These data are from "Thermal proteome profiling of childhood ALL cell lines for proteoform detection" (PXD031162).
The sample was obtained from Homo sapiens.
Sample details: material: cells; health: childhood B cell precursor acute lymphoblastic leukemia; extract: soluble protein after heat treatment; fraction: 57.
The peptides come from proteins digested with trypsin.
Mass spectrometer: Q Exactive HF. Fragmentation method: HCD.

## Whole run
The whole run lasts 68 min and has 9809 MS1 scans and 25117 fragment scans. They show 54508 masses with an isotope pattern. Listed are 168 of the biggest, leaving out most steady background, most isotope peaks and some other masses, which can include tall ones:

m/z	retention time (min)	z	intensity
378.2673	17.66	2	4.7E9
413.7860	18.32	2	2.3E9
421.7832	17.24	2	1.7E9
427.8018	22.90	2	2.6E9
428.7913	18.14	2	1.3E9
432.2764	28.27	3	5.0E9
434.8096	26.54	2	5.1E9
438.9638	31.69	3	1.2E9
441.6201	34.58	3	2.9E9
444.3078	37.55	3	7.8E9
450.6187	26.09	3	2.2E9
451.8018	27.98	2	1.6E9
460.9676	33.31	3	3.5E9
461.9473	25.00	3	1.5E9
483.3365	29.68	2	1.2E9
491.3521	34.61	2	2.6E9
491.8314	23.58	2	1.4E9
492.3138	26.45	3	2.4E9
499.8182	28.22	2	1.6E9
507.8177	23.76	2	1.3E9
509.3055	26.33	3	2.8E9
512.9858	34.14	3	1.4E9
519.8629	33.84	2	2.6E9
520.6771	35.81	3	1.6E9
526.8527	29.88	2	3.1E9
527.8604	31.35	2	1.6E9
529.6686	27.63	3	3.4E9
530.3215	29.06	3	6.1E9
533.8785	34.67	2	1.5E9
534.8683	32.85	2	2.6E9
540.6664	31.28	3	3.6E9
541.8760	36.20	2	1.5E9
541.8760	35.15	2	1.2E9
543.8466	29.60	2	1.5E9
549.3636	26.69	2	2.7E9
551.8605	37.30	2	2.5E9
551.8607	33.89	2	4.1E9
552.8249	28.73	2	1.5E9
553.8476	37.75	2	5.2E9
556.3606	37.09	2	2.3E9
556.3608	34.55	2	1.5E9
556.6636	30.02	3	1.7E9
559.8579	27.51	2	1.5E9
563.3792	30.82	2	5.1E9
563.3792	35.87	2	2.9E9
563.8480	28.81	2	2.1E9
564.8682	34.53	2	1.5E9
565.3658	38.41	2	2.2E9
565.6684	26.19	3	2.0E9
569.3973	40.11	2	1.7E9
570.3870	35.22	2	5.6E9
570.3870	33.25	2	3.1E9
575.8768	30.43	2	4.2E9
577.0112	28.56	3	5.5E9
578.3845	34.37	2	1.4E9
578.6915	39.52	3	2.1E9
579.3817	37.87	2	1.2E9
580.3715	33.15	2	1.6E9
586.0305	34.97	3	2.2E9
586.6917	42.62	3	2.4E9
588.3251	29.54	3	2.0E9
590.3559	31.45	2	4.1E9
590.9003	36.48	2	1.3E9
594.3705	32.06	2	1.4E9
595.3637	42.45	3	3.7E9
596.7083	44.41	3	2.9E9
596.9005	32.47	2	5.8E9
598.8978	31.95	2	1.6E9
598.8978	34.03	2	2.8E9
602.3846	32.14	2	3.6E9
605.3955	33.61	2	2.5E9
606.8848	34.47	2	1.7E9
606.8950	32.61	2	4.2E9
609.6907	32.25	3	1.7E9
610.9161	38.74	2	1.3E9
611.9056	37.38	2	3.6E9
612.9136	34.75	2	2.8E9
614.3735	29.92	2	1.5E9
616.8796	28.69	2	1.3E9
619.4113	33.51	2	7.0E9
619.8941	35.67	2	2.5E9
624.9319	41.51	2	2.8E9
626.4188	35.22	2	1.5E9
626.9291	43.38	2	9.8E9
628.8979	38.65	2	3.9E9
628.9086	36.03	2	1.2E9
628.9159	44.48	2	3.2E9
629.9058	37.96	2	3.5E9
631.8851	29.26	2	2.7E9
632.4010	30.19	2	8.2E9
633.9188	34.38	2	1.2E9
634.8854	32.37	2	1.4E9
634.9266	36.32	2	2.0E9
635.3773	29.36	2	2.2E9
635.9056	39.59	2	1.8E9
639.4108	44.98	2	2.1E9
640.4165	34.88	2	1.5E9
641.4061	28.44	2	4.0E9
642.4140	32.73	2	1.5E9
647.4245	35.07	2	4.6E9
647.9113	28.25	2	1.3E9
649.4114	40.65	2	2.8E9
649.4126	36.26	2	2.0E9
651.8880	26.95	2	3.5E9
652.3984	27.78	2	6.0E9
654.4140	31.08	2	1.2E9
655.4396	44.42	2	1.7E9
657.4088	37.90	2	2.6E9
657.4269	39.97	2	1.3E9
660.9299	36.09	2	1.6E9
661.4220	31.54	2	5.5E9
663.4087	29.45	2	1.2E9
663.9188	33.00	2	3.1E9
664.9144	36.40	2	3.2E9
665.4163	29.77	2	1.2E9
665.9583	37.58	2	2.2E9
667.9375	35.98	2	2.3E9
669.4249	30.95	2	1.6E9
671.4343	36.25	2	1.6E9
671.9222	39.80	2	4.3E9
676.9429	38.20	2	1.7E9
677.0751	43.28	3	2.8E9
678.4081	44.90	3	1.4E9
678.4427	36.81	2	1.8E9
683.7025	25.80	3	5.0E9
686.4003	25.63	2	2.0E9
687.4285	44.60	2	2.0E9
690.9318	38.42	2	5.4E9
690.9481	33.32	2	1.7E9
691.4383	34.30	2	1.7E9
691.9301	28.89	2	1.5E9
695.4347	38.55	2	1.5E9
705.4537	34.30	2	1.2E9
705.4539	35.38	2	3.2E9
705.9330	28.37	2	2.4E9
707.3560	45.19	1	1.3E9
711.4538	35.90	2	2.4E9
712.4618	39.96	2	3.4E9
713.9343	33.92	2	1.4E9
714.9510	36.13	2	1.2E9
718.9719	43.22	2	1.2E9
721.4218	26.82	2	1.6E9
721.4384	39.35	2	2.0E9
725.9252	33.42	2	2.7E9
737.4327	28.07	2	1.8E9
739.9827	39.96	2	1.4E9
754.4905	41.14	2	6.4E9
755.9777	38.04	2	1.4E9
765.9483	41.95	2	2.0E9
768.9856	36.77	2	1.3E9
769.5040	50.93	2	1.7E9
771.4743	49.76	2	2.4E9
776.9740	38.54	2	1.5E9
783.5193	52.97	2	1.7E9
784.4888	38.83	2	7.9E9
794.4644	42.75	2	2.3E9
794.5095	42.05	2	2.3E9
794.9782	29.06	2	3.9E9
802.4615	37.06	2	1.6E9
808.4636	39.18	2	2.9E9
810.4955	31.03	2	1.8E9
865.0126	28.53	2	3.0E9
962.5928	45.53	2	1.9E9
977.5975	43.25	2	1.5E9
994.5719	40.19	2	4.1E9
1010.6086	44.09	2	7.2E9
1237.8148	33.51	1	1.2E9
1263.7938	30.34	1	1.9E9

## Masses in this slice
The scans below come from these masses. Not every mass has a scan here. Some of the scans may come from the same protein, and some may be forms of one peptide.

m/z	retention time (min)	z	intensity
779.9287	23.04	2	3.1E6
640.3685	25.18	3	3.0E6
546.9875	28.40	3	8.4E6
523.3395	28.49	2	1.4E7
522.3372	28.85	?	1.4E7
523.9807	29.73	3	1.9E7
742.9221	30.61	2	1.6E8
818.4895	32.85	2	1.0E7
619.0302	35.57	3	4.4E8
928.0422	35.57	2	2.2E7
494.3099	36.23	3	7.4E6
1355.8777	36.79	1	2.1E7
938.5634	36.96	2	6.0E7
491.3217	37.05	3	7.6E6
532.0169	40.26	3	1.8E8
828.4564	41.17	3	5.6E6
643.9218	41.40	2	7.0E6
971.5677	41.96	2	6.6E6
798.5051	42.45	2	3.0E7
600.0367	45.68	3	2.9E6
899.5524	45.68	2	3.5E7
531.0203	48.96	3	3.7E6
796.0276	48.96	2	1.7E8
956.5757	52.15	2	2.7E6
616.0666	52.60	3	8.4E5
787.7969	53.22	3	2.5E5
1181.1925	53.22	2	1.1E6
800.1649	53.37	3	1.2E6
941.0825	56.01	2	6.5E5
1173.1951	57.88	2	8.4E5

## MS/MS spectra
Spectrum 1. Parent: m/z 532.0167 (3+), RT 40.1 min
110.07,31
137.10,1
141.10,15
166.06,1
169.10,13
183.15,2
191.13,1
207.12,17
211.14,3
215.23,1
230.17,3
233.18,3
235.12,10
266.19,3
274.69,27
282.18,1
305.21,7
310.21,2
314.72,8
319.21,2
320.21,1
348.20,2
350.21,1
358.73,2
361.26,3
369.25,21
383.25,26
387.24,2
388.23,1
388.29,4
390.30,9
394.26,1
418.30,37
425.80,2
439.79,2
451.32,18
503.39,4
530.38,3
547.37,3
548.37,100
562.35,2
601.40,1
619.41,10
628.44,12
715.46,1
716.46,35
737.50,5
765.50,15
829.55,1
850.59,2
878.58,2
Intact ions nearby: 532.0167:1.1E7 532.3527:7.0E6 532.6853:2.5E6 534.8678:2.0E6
Fragment ions:
ion	m/z
imm. H	110.07
int PA-CO	141.10
int PA	169.10
int IP-CO	183.15
int PH-CO	207.12
int IP	211.14
int PH	235.12
y2^2+	274.69
int LPA	282.18
cleaved tag	305.21
y3^2+	310.21
int IPH	348.20
y4^2+	358.73
b4^2+	383.25
a1	390.30
b1	418.30
b5^2+	439.79
y1	451.32
a2	503.39
y2	548.37
y3-H2O	601.40
y3	619.41
b3	628.44
y4	716.46
a4	737.50
b4	765.50
y5	829.55
a5	850.59
b5	878.58
Possible peptides:
#1 (+304.21)-IIPHLPAPK(+304.21): 99%
Source protein: Neutrophil cytosol factor 1 (NCF1, P14598) (or a close relative)

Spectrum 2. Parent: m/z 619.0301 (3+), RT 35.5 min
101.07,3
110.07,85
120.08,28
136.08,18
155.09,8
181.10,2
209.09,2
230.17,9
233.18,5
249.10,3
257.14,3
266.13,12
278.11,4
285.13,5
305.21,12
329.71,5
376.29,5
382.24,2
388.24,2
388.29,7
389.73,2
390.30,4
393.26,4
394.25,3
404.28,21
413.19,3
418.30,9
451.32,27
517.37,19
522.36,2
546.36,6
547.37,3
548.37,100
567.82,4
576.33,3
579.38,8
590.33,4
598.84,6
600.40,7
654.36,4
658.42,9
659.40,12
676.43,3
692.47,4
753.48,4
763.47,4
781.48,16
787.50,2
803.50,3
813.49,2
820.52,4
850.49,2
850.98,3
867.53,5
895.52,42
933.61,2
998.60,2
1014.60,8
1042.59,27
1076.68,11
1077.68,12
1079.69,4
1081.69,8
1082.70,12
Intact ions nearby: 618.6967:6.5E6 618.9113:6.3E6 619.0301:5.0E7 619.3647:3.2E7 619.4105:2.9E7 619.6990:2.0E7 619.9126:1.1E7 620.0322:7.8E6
Fragment ions:
ion	m/z
imm. Q	101.07
imm. H	110.07
imm. F	120.08
imm. Y	136.08
int FH-CO	257.14
int HQ	266.13
int YN	278.11
int FH	285.13
cleaved tag	305.21
a1	376.29
b1	404.28
int FHQ	413.19
y1	451.32
b2	517.37
y2	548.37
b7^2+	590.33
b3-H2O	600.40
b8^2+	654.36
y3-H2O	658.42
y3-NH3	659.40
y3	676.43
a4	753.48
b4-H2O	763.47
b4	781.48
y4	813.49
a5	867.53
b5	895.52
a6	1014.60
b6	1042.59
Possible peptides:
#1 (+304.21)-VLTYNFHQPK(+304.21): 99%
Source protein: Tripeptidyl-peptidase 2 (TPP2, P29144)

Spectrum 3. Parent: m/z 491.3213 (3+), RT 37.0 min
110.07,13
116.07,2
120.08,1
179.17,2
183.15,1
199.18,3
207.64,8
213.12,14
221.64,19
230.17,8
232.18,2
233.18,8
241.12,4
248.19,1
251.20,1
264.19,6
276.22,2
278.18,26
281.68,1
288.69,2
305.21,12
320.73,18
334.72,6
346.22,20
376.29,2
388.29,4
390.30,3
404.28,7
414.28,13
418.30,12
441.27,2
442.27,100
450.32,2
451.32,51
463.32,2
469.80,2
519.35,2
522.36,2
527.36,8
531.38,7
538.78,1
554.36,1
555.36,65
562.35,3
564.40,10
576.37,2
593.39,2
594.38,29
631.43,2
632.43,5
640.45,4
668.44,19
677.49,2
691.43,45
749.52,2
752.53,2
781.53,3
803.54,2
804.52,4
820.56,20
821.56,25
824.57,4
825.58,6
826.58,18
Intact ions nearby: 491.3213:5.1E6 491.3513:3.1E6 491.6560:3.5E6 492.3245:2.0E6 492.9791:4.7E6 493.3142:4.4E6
Fragment ions:
ion	m/z
imm. H	110.07
int PE(+14.02)-CO	213.12
b1^2+	221.64
int PE(+14.02)	241.12
b2^2+	278.18
y2-H2O^2+	288.69
cleaved tag	305.21
b3^2+	334.72
y3^2+	346.22
a1	414.28
b1	442.27
y1	451.32
a2	527.36
b2	555.36
y2-H2O	576.37
y2	594.38
a3	640.45
b3	668.44
y3	691.43
b4	781.53
y4	804.52
Possible peptides:
#1 (+304.21)-HLILPE(+14.02)K(+304.21): 90%
Source protein: U5 small nuclear ribonucleoprotein 200 kDa helicase (SNRNP200, O75643)

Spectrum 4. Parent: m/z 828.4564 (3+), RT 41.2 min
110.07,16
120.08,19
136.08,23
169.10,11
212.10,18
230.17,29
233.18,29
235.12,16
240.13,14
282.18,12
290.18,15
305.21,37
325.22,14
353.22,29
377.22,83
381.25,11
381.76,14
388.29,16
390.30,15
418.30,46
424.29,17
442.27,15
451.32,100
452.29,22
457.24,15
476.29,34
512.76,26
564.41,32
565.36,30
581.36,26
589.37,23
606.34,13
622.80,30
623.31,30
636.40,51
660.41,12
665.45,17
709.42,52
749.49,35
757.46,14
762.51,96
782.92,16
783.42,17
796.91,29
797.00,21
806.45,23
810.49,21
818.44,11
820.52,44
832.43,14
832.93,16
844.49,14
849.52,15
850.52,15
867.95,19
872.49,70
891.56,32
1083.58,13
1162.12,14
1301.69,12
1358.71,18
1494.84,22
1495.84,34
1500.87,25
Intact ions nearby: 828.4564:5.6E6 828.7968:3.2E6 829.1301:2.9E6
Fragment ions:
ion	m/z
imm. H	110.07
imm. F	120.08
imm. Y	136.08
int PN	212.10
int PH	235.12
cleaved tag	305.21
a1	390.30
b1	418.30
y1	451.32
y2	565.36
b2	581.36
y3	636.40
b3	709.42
y4	749.49
b11^2+	796.91
y13^2+	806.45
y5	820.52
b12^2+	832.43
b12^2+ 13C	832.93
a4	844.49
b13^2+	867.95
b4	872.49
y6	891.56
b6	1083.58
b8	1301.69
b9	1358.71
Possible peptides:
#1 (+304.21)-LYQYPNFAGPHAALANK(+304.21): 90%
Source protein: Eukaryotic translation initiation factor 2A (EIF2A, Q9BY44)

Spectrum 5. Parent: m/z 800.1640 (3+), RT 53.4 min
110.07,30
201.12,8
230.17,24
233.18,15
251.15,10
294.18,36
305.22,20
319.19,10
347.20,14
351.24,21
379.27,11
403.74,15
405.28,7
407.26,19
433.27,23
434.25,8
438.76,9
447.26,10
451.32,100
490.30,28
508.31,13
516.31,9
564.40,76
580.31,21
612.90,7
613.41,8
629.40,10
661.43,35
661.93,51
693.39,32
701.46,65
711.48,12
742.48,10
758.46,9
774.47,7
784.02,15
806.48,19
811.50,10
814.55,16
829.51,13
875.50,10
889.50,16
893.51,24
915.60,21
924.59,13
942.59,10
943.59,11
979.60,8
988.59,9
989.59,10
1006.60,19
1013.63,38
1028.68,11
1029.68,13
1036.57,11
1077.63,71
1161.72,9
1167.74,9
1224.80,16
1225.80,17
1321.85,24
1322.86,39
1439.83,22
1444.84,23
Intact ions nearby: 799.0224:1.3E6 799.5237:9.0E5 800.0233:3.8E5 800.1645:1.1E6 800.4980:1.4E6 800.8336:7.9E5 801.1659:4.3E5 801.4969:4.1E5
Fragment ions:
ion	m/z
imm. H	110.07
int IS	201.12
int LH	251.15
int PPV	294.18
cleaved tag	305.22
y3^2+	351.24
a1	405.28
int PPVL	407.26
b1	433.27
y1	451.32
int PPVLT	508.31
b2-CH4SO	516.31
y2	564.40
b2	580.31
y8^2+	612.90
y8^2+ 13C	613.41
b3-CH4SO	629.40
y9^2+	661.43
y9^2+ 13C	661.93
b3	693.39
y3	701.46
b4-CH4SO	742.48
b4	806.48
y4	814.55
b5-CH4SO	829.51
b5-H2O	875.50
b5	893.51
y5	915.60
b6-CH4SO	942.59
b6-CH4SO 13C	943.59
b6-H2O	988.59
b6-H2O 13C	989.59
b6	1006.60
b7-CH4SO	1013.63
y6	1028.68
y6 13C	1029.68
b7	1077.63
y8	1224.80
y8 13C	1225.80
y9	1321.85
Possible peptides:
#1 (+304.21)-QM(+15.99)LISLAPPVLTLHLK(+304.21): 99%
Source protein: Isoform 3 of Ubiquitin carboxyl-terminal hydrolase 16 (USP16, Q9Y5T5-3) (or a close relative)

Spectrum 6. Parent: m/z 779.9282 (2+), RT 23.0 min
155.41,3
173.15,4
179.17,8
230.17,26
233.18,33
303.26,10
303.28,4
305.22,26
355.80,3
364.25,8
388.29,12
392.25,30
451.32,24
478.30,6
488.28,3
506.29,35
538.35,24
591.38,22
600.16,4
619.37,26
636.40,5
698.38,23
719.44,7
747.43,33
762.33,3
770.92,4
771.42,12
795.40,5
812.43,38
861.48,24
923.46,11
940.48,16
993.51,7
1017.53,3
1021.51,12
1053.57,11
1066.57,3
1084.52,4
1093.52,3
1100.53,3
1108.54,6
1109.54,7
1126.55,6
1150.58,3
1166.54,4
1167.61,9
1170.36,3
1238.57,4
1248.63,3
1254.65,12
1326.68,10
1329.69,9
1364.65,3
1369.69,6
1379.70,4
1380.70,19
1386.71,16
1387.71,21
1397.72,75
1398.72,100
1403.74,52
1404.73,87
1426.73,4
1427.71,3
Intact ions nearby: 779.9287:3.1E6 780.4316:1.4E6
Fragment ions:
ion	m/z
cleaved tag	305.22
a1	364.25
b1	392.25
y1	451.32
a2	478.30
b2-H2O	488.28
b2	506.29
y2	538.35
a3	591.38
b3	619.37
y3	698.38
a4	719.44
b4	747.43
prec-H2O^2+	770.92
prec-NH3^2+	771.42
y4-NH3	795.40
y4	812.43
b5	861.48
y5-NH3	923.46
y5	940.48
a6	993.51
b6	1021.51
y6	1053.57
b7	1108.54
b7 13C	1109.54
y7-NH3	1150.58
y7	1167.61
Possible peptides:
#1 (+304.21)-SNLQNC(+57.02)SK(+304.21): 99%
Source protein: DNA polymerase delta subunit 3 (POLD3, Q15054)

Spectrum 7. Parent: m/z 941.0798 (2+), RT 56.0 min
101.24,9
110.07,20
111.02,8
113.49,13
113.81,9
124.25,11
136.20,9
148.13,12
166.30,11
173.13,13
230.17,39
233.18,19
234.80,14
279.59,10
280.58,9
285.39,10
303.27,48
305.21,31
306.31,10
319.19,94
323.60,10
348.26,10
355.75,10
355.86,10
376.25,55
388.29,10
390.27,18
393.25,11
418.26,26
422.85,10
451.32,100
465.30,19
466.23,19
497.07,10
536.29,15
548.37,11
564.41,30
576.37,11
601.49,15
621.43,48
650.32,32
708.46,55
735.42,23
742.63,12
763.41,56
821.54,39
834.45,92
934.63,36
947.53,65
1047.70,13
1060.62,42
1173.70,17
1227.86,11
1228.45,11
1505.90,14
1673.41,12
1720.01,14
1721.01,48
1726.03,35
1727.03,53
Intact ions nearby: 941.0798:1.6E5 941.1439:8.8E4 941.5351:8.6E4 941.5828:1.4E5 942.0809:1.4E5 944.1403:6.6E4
Fragment ions:
ion	m/z
cleaved tag	305.21
a1	348.26
b1	376.25
y1	451.32
b2	536.29
y2	564.41
y3	621.43
b4	650.32
y4	708.46
a5	735.42
b5	763.41
y5	821.54
b6	834.45
y6	934.63
b7	947.53
y7	1047.70
b8	1060.62
b9	1173.70
y12	1505.90
Possible peptides:
#1 (+304.21)-AC(+57.02)GGIALILSGLK(+304.21): 99%
Source protein: Tripeptidyl-peptidase 2 (TPP2, P29144)

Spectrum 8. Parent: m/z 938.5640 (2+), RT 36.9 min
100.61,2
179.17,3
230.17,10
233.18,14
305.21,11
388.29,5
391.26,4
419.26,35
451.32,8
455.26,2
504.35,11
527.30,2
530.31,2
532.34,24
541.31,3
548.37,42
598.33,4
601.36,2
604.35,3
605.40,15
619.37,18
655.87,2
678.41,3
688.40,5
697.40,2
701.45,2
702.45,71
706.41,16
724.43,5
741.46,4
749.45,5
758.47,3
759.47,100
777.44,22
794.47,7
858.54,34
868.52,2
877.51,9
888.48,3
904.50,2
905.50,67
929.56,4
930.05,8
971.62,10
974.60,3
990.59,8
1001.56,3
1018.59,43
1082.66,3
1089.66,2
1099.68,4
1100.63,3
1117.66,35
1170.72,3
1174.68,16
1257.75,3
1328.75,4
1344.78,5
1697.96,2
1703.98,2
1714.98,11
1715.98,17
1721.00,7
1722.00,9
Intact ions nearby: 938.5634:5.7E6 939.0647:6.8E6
Fragment ions:
ion	m/z
cleaved tag	305.21
a1	391.26
b1	419.26
y1	451.32
a2	504.35
b2	532.34
y2	548.37
b3-H2O	601.36
y3	605.40
b3	619.37
a4	678.41
b4-H2O	688.40
y4	702.45
b4	706.41
a5	749.45
y5	759.47
b5	777.44
y6	858.54
a6	877.51
b6-NH3	888.48
b6	905.50
prec-H2O^2+	929.56
prec-NH3^2+	930.05
y7	971.62
a7	990.59
b7-NH3	1001.56
b7	1018.59
y8-NH3	1082.66
a8	1089.66
y8	1099.68
b8-NH3	1100.63
b8	1117.66
y9	1170.72
b9	1174.68
y10	1257.75
b11	1328.75
y11	1344.78
Possible peptides:
#1 (+304.21)-NISSAQIVGPGPK(+304.21): 99%
Source protein: IST1 homolog (IST1, P53990)

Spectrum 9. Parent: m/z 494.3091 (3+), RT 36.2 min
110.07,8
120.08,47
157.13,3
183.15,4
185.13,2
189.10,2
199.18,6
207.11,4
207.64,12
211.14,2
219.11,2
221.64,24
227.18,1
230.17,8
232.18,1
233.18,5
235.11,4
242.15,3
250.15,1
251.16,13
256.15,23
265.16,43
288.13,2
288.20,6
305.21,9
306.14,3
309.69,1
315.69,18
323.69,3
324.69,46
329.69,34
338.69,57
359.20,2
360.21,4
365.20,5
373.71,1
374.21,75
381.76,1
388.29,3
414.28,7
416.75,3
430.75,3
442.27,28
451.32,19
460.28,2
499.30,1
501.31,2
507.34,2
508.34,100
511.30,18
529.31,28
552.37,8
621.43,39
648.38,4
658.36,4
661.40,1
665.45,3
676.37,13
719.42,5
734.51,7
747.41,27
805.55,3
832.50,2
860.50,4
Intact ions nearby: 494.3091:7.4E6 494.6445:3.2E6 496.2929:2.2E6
Fragment ions:
ion	m/z
imm. H	110.07
imm. F	120.08
int AL-CO	157.13
int AL	185.13
int LL-CO	199.18
int SF-CO	207.11
int FA	219.11
b1^2+	221.64
int LL	227.18
int SF	235.11
b2-H2O^2+	256.15
b2^2+	265.16
int SFA-H2O	288.13
cleaved tag	305.21
int SFA	306.14
b3-H2O^2+	329.69
b3^2+	338.69
b4-H2O^2+	365.20
b4^2+	374.21
a1	414.28
b5^2+	430.75
b1	442.27
y1	451.32
a2	501.31
y2	508.34
b2-H2O	511.30
b2	529.31
y3	621.43
a3	648.38
b3-H2O	658.36
b3	676.37
a4	719.42
y4	734.51
b4	747.41
y5	805.55
a5	832.50
b5	860.50
Possible peptides:
#1 (+304.21)-HSFALLGK(+304.21): 99%
Source protein: Tripeptidyl-peptidase 2 (TPP2, P29144)

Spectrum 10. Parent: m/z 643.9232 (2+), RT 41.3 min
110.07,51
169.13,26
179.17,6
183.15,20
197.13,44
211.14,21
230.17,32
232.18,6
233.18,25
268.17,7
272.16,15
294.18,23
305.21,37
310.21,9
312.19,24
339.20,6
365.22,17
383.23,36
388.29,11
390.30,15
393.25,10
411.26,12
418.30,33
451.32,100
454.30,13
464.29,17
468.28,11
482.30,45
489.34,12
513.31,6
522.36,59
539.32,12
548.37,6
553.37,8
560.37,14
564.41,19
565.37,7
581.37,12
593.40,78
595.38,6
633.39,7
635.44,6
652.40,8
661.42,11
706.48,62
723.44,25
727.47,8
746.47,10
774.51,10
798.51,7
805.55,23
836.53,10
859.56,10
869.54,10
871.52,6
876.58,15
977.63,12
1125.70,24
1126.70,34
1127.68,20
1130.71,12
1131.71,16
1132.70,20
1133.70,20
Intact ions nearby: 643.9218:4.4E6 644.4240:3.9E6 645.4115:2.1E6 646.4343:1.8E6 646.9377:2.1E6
Fragment ions:
ion	m/z
a2	169.13
int PI-CO	183.15
b2	197.13
int PI	211.14
int TAV	272.16
int PIT-H2O	294.18
cleaved tag	305.21
b3	310.21
int PIT	312.19
int PITA	383.23
b4-H2O	393.25
b4	411.26
y1	451.32
a5	454.30
b5-H2O	464.29
b5	482.30
y2	522.36
a6	553.37
b6	581.37
y3	593.40
int PITAVI	595.38
y4	706.48
y5	805.55
b9	836.53
y6-NH3	859.56
y6	876.58
y7	977.63
Possible peptides:
#1 VPITAVIAAK(+304.21): 99%
Source protein: Tripeptidyl-peptidase 2 (TPP2, P29144)

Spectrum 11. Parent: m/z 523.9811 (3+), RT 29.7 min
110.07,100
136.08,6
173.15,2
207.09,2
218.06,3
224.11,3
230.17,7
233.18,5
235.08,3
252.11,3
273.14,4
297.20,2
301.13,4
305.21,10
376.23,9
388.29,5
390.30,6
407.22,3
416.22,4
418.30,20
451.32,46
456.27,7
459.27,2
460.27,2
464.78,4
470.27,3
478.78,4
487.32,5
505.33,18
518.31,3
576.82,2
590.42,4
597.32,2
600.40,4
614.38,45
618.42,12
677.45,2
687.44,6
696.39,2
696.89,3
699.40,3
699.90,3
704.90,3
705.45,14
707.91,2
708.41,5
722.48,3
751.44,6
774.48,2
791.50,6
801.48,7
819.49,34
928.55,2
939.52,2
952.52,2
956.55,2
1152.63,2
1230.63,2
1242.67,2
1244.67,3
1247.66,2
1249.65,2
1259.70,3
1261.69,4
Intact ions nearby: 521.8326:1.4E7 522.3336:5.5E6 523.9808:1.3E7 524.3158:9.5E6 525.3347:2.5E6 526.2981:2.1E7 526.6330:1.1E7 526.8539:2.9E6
Fragment ions:
ion	m/z
imm. H	110.07
imm. Y	136.08
int NH-CO	224.11
int NH	252.11
int HY-CO	273.14
int HY	301.13
cleaved tag	305.21
y3^2+	376.23
a1	390.30
b1	418.30
y1	451.32
b6-NH3^2+	470.27
b6^2+	478.78
b2-H2O	487.32
b2	505.33
prec-NH3^3+	518.31
y7^2+	576.82
a3	590.42
b3-H2O	600.40
y2	614.38
b3	618.42
a4	677.45
b4-H2O	687.44
b4	705.45
y3	751.44
a5	791.50
b5-H2O	801.48
b5	819.49
a6	928.55
b6-NH3	939.52
y5	952.52
b6	956.55
y7	1152.63
Possible peptides:
#1 (+304.21)-ISLSNHYK(+304.21): 99%
Source protein: Oxysterol-binding protein-related protein 11 (OSBPL11, Q9BXB4)

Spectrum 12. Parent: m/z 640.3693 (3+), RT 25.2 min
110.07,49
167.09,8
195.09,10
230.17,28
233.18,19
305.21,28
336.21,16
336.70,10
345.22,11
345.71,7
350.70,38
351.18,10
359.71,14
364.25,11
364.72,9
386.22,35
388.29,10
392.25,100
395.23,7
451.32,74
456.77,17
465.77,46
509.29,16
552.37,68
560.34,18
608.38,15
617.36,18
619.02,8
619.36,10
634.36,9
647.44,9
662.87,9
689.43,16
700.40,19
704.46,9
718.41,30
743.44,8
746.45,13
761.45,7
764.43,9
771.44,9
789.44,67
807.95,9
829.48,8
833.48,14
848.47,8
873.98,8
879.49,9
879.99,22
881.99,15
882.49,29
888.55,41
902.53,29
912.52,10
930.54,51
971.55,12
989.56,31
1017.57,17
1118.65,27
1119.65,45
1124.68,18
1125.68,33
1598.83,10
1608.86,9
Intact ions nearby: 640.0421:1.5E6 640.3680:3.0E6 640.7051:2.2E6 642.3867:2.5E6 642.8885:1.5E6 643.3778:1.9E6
Fragment ions:
ion	m/z
imm. H	110.07
int GH-CO	167.09
int GH	195.09
cleaved tag	305.21
y3-H2O^2+	336.21
y3-NH3^2+	336.70
y3^2+	345.22
a1	364.25
y4-H2O^2+	364.72
b1	392.25
y1	451.32
y6-H2O^2+	456.77
y6^2+	465.77
y7^2+	509.29
y2	552.37
b3	560.34
b4	617.36
prec-H2O^3+	634.36
y3	689.43
b5-H2O	700.40
b5	718.41
y4	746.45
a6	761.45
y13^2+	764.43
b6-H2O	771.44
b6	789.44
y5	833.48
b7	902.53
y6-H2O	912.52
y6	930.54
b8-H2O	971.55
b8	989.56
y7	1017.57
Possible peptides:
#1 (+304.21)-SPAGTALSPSGHTK(+304.21): 99%
Source protein: Pyrroline-5-carboxylate reductase 1, mitochondrial (PYCR1, P32322)

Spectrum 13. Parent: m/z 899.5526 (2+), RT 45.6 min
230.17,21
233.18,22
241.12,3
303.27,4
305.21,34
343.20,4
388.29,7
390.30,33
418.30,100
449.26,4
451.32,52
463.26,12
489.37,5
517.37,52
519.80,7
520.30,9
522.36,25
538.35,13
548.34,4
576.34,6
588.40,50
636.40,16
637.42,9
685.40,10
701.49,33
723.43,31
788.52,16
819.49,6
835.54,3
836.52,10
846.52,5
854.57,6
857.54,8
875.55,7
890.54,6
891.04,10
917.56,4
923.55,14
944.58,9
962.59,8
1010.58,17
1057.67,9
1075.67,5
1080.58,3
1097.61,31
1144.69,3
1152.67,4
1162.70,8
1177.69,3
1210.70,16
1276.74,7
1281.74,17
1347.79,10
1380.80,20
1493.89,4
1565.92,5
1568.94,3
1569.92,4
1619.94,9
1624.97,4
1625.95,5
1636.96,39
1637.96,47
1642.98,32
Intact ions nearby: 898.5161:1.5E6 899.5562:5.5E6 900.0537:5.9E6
Fragment ions:
ion	m/z
cleaved tag	305.21
a1	390.30
b1	418.30
y1	451.32
a2	489.37
b2	517.37
y2	522.36
b3	588.40
y3	636.40
b4	701.49
y4	723.43
b5	788.52
y5-NH3	819.49
y5	836.52
b6-H2O	857.54
b6	875.55
prec-H2O^2+	890.54
prec-NH3^2+	891.04
y6	923.55
b7-H2O	944.58
b7	962.59
y7	1010.58
b8-H2O	1057.67
b8	1075.67
y8-NH3	1080.58
y8	1097.61
b9-H2O	1144.69
b9	1162.70
y9	1210.70
b10	1276.74
y10	1281.74
b11	1347.79
y11	1380.80
Possible peptides:
#1 (+304.21)-IVALSSSLSNAK(+304.21): 99%
Source protein: U5 small nuclear ribonucleoprotein 200 kDa helicase (SNRNP200, O75643)

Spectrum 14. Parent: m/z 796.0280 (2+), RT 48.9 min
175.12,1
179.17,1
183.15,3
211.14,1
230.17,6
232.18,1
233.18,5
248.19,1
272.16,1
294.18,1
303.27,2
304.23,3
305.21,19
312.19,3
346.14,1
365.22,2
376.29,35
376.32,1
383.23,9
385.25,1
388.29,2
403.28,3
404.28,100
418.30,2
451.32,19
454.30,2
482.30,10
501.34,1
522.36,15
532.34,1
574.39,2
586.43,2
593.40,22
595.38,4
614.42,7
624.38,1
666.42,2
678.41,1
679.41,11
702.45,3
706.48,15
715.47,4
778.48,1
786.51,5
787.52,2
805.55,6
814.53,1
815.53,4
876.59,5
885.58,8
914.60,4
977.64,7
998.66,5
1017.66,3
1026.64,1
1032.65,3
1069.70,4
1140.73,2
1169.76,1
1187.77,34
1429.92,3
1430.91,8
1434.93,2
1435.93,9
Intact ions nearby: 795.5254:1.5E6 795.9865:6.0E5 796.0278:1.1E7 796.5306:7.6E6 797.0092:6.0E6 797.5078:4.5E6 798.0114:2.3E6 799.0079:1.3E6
Compared with scan 10, this peptide measures about 304.21 Da heavier. Recurring here: scan 10's y1, y2, y3, y4, y5, y6 and y7. Moved by the same mass: that scan's b2 to 501.34, b3 to 614.42, b4 to 715.47, b5 to 786.51, b6 to 885.58.
Fragment ions:
ion	m/z
int PI-CO	183.15
int PI	211.14
int TAV	272.16
int PIT-H2O	294.18
cleaved tag	305.21
int PIT	312.19
a1	376.29
int PITA	383.23
int ITAV	385.25
y5^2+	403.28
b1	404.28
y1	451.32
int PITAV	482.30
b2	501.34
y2	522.36
a3	586.43
y3	593.40
int PITAVI	595.38
b3	614.42
y4	706.48
b4	715.47
b5	786.51
prec-NH3^2+	787.52
y5	805.55
y6	876.59
b6	885.58
y7	977.64
b7	998.66
b8	1069.70
b9	1140.73
y9-H2O	1169.76
y9	1187.77
Possible peptides:
#1 (+304.21)-VPITAVIAAK(+304.21): 99%
Source protein: Tripeptidyl-peptidase 2 (TPP2, P29144)

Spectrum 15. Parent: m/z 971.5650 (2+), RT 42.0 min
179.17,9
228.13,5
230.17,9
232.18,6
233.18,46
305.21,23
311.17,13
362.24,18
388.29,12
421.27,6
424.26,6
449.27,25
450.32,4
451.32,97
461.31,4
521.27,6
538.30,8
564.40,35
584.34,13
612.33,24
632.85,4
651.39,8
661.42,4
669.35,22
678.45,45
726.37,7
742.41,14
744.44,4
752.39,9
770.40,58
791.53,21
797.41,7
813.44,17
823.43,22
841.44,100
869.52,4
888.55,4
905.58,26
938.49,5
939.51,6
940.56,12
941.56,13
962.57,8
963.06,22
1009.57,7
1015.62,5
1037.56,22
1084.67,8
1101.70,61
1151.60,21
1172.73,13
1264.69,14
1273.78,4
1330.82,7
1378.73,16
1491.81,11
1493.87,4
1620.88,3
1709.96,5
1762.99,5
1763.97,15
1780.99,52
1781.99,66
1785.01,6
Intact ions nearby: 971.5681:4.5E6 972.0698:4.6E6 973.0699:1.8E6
Fragment ions:
ion	m/z
int NL	228.13
cleaved tag	305.21
int PVN	311.17
b1	362.24
a2	421.27
int PVNL	424.26
b2	449.27
y1	451.32
int PVNLN	538.30
y2	564.40
a3	584.34
b3	612.33
int PVNLNI	651.39
y3-NH3	661.42
b4	669.35
y3	678.45
a5	742.41
b5-H2O	752.39
b5	770.40
y4	791.53
a6	813.44
b6-H2O	823.43
b6	841.44
y5-NH3	888.55
y5	905.58
b7	938.49
prec-H2O^2+	962.57
prec-NH3^2+	963.06
a8	1009.57
b8	1037.56
y7-NH3	1084.67
y7	1101.70
b9	1151.60
y8	1172.73
b10	1264.69
y9	1273.78
b11	1378.73
b12	1491.81
y11	1493.87
Possible peptides:
#1 (+304.21)-GSYGTAPVNLNIK(+304.21): 99%
Source protein: Pre-mRNA 3'-end-processing factor FIP1 (FIP1L1, Q6UN15)

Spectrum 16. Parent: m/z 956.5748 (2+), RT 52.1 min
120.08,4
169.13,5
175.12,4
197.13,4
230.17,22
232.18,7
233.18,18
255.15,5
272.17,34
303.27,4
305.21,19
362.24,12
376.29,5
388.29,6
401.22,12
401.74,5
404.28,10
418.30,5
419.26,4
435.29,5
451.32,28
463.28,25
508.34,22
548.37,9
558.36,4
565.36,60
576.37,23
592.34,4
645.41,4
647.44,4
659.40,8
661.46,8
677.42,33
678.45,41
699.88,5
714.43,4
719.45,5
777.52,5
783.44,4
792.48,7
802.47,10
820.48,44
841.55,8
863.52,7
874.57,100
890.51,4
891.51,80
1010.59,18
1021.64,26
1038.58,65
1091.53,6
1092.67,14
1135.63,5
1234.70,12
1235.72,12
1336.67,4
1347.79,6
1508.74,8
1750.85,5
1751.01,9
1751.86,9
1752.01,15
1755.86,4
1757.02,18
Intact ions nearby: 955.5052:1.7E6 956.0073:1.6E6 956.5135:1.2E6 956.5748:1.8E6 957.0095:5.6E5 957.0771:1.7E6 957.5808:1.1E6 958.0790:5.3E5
Fragment ions:
ion	m/z
imm. F	120.08
int PV-CO	169.13
int PV	197.13
cleaved tag	305.21
b1	362.24
a2	435.29
y1	451.32
b2	463.28
y2	508.34
a3	548.37
b3-H2O	558.36
y3	565.36
b3	576.37
b4-H2O	659.40
b4	677.42
y4	678.45
y5	777.52
a5	792.48
b5-H2O	802.47
b5	820.48
a6	863.52
y6	874.57
b6	891.51
a7	1010.59
y7	1021.64
b7	1038.58
y8	1092.67
b8	1135.63
b9	1234.70
y9	1235.72
b10	1347.79
Possible peptides:
#1 (+304.21)-GTLTE(+14.02)AFPVLGGK(+304.21): 90%
Source protein: Tripeptidyl-peptidase 2 (TPP2, P29144)

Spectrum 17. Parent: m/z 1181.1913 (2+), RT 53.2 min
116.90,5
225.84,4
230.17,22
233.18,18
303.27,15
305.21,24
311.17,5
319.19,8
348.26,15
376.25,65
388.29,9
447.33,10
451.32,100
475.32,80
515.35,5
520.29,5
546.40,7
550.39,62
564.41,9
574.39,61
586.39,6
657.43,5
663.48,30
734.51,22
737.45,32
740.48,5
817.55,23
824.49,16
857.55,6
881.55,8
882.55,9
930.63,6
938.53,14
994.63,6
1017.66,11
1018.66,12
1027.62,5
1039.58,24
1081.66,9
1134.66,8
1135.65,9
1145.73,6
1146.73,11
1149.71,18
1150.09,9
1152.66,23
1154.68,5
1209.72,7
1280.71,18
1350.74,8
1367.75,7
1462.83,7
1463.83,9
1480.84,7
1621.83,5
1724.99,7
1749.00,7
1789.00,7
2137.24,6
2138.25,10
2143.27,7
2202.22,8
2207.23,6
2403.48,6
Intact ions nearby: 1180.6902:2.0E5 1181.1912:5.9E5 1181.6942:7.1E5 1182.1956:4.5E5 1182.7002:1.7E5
Fragment ions:
ion	m/z
cleaved tag	305.21
a1	348.26
b1	376.25
a2	447.33
y1	451.32
b2	475.32
a3	546.40
y2	550.39
b3	574.39
y3	663.48
y4	734.51
b4	737.45
y5-CH4SO	817.55
b5	824.49
y5	881.55
y6-CH4SO	930.63
b6	938.53
y6	994.63
y7-CH4SO	1017.66
y7-CH4SO 13C	1018.66
b7	1039.58
y7	1081.66
b8-H2O	1134.66
y8-CH4SO	1145.73
b8	1152.66
y8	1209.72
b9	1280.71
b10	1367.75
b11-H2O	1462.83
b11-H2O 13C	1463.83
b11	1480.84
Possible peptides:
#1 (+304.21)-AVVYSNTIQSIM(+15.99)AIVK(+304.21): 99%
Source protein: Guanine nucleotide-binding protein G(i) subunit alpha-2 (GNAI2, P04899)

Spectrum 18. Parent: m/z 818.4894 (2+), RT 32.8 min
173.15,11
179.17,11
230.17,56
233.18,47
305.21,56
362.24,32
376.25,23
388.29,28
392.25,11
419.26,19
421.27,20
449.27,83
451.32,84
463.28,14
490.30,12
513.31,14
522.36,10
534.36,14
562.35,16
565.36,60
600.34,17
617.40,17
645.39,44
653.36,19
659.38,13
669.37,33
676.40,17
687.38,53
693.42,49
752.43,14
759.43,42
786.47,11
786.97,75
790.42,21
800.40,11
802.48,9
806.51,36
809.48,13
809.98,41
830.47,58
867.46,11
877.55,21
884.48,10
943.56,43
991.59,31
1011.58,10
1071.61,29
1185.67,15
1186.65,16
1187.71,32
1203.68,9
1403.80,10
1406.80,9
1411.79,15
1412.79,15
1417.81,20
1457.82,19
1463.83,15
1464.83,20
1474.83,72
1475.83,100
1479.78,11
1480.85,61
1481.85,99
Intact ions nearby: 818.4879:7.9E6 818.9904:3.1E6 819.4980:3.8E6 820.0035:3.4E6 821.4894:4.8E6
Fragment ions:
ion	m/z
cleaved tag	305.21
b1	362.24
a2	421.27
b2	449.27
y1	451.32
y2	565.36
a4	617.40
b4	645.39
y3-NH3	676.40
y3	693.42
b5	759.43
a6	802.48
y4	806.51
prec-H2O^2+	809.48
prec-NH3^2+	809.98
b6	830.47
y5	877.55
b7	943.56
y6	991.59
b8	1071.61
b9	1185.67
y8	1187.71
Possible peptides:
#1 (+304.21)-GSPVNALQNK(+304.21): 99%
Source protein: THO complex subunit 2 (THOC2, Q8NI27)

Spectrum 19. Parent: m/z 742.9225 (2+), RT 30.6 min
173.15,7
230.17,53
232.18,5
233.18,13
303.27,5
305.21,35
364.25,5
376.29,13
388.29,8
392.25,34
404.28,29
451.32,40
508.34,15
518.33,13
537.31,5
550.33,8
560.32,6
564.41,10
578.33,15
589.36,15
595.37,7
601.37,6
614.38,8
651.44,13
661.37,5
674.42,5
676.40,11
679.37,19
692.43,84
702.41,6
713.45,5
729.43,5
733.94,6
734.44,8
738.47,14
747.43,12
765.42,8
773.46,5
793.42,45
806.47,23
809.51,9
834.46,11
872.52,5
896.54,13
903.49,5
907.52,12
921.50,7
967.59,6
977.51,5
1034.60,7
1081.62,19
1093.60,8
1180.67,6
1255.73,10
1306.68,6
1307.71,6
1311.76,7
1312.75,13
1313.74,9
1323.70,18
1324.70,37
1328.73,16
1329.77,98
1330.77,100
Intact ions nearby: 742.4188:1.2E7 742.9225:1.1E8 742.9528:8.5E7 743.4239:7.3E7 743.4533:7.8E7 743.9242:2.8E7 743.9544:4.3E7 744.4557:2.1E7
Fragment ions:
ion	m/z
cleaved tag	305.21
a1	364.25
b1	392.25
y1	451.32
y2	508.34
a2	550.33
b2-H2O	560.32
b2	578.33
y3	595.37
b3-H2O	661.37
y4-H2O	674.42
b3	679.37
y4	692.43
a4	765.42
b4	793.42
y5	806.47
y6	907.52
b6	977.51
y7	1093.60
Possible peptides:
#1 (+304.21)-SWTNPSGK(+304.21): 99%
Source protein: Tripeptidyl-peptidase 2 (TPP2, P29144)

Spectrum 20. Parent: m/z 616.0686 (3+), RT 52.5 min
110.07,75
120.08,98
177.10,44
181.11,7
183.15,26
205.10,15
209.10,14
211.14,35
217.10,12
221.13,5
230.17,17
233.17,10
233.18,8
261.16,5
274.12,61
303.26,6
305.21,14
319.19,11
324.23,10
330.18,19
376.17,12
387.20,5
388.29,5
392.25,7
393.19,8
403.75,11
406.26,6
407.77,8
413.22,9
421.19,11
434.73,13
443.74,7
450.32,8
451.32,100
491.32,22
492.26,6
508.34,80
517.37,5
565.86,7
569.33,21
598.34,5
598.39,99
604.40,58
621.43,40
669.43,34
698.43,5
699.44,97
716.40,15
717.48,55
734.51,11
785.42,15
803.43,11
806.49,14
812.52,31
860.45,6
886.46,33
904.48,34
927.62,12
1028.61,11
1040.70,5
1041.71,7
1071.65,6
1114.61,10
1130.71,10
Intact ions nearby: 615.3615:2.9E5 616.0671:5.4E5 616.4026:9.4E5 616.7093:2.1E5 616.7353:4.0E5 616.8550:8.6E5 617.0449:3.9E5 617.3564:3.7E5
Fragment ions:
ion	m/z
imm. H	110.07
imm. F	120.08
int HA-CO	181.11
int IP-CO	183.15
int HA	209.10
int IP	211.14
cleaved tag	305.21
int IIP	324.23
b1	392.25
y4^2+	403.75
y1	451.32
b2	491.32
y2	598.39
b3	604.40
y3	669.43
b10^2+	698.43
b4	717.48
y4	806.49
b6	927.62
b7	1040.70
Possible peptides:
#1 (+304.21)-SVIIPLLHAFK(+304.21): 95%
Source protein: Lysosomal-trafficking regulator (LYST, Q99698)

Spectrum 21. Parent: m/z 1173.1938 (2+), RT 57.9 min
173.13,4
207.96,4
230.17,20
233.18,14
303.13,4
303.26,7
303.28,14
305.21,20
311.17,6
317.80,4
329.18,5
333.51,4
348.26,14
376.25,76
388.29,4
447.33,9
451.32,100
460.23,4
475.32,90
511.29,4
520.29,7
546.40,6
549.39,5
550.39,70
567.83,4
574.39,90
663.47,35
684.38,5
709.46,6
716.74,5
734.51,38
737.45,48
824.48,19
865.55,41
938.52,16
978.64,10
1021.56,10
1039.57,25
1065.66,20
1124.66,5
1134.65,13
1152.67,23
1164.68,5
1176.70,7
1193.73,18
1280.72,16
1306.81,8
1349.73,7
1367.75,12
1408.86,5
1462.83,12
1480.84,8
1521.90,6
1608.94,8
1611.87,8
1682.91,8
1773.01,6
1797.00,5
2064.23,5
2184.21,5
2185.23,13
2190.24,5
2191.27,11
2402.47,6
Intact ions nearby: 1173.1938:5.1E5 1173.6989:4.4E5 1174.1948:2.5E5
Compared with scan 17, the neutral mass is about 15.99 Da lighter. Recurring here: that scan's b8, b9, b10, b11, y1, y2, y3 and y4. Shifted by that mass: scan 17's y5 to 865.55, y6 to 978.64, y7 to 1065.66, y8 to 1193.73.
Fragment ions:
ion	m/z
int SNT	303.13
cleaved tag	305.21
int NTI-H2O	311.17
int NTI	329.18
a1	348.26
b1	376.25
a2	447.33
y1	451.32
int QSIM	460.23
b2	475.32
a3	546.40
y2	550.39
b3	574.39
y3	663.47
a4	709.46
y4	734.51
b4	737.45
b5	824.48
y5	865.55
b6	938.52
y6	978.64
b7-H2O	1021.56
b7	1039.57
y7	1065.66
a8	1124.66
b8-H2O	1134.65
b8	1152.67
prec-NH3^2+	1164.68
y8-NH3	1176.70
y8	1193.73
b9	1280.72
y9	1306.81
b10-H2O	1349.73
b10	1367.75
b11-H2O	1462.83
b11	1480.84
y11	1521.90
y12	1608.94
b12	1611.87
b13	1682.91
Possible peptides:
#1 (+304.21)-AVVYSNTIQSIMAIVK(+304.21): 99%
Source protein: Guanine nucleotide-binding protein G(i) subunit alpha-2 (GNAI2, P04899)

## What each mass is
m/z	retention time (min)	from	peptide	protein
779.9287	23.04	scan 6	(+304.21)-SNLQNC(+57.02)SK(+304.21)	POLD3
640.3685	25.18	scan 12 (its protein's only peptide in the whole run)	(+304.21)-SPAGTALSPSGHTK(+304.21)	PYCR1 (rests on one peptide)
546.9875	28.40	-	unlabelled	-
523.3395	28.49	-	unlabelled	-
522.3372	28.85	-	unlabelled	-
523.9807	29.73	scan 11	(+304.21)-ISLSNHYK(+304.21)	OSBPL11
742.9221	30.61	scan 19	(+304.21)-SWTNPSGK(+304.21)	TPP2
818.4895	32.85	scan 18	(+304.21)-GSPVNALQNK(+304.21)	THOC2
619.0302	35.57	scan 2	(+304.21)-VLTYNFHQPK(+304.21)	TPP2
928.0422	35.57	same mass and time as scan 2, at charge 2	(+304.21)-VLTYNFHQPK(+304.21)	TPP2
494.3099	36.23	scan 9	(+304.21)-HSFALLGK(+304.21)	TPP2
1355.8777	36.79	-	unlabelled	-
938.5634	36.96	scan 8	(+304.21)-NISSAQIVGPGPK(+304.21)	IST1
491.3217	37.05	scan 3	(+304.21)-HLILPE(+14.02)K(+304.21)	SNRNP200
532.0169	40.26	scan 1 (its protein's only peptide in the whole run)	(+304.21)-IIPHLPAPK(+304.21)	NCF1 (or a close relative) (rests on one peptide)
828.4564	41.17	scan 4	(+304.21)-LYQYPNFAGPHAALANK(+304.21)	EIF2A
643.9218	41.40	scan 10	VPITAVIAAK(+304.21)	TPP2
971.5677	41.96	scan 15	(+304.21)-GSYGTAPVNLNIK(+304.21)	FIP1L1
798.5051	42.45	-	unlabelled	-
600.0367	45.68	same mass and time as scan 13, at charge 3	(+304.21)-IVALSSSLSNAK(+304.21)	SNRNP200
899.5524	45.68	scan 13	(+304.21)-IVALSSSLSNAK(+304.21)	SNRNP200
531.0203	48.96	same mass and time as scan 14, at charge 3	(+304.21)-VPITAVIAAK(+304.21)	TPP2
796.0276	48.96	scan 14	(+304.21)-VPITAVIAAK(+304.21)	TPP2
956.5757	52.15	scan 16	(+304.21)-GTLTE(+14.02)AFPVLGGK(+304.21)	TPP2
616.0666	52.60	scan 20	(+304.21)-SVIIPLLHAFK(+304.21)	LYST
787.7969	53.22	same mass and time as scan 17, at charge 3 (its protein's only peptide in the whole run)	(+304.21)-AVVYSNTIQSIM(+15.99)AIVK(+304.21)	GNAI2 (rests on one peptide)
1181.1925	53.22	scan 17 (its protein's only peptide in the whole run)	(+304.21)-AVVYSNTIQSIM(+15.99)AIVK(+304.21)	GNAI2 (rests on one peptide)
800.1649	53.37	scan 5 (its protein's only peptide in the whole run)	(+304.21)-QM(+15.99)LISLAPPVLTLHLK(+304.21)	USP16 (or a close relative) (rests on one peptide)
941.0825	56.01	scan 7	(+304.21)-AC(+57.02)GGIALILSGLK(+304.21)	TPP2
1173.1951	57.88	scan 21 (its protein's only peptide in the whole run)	(+304.21)-AVVYSNTIQSIMAIVK(+304.21)	GNAI2 (rests on one peptide)

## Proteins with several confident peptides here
- Scans 2, 7, 9, 10, 14, 16 and 19: 6 peptides of Tripeptidyl-peptidase 2 (TPP2, P29144). These scans cover residues 102-109, 455-467, 629-638, 716-728, 823-832 and 926-933 of its 1249 residues.
- Scans 3 and 13: 2 peptides of U5 small nuclear ribonucleoprotein 200 kDa helicase (SNRNP200, O75643). These scans cover residues 1288-1294 and 1487-1498 of its 2136 residues.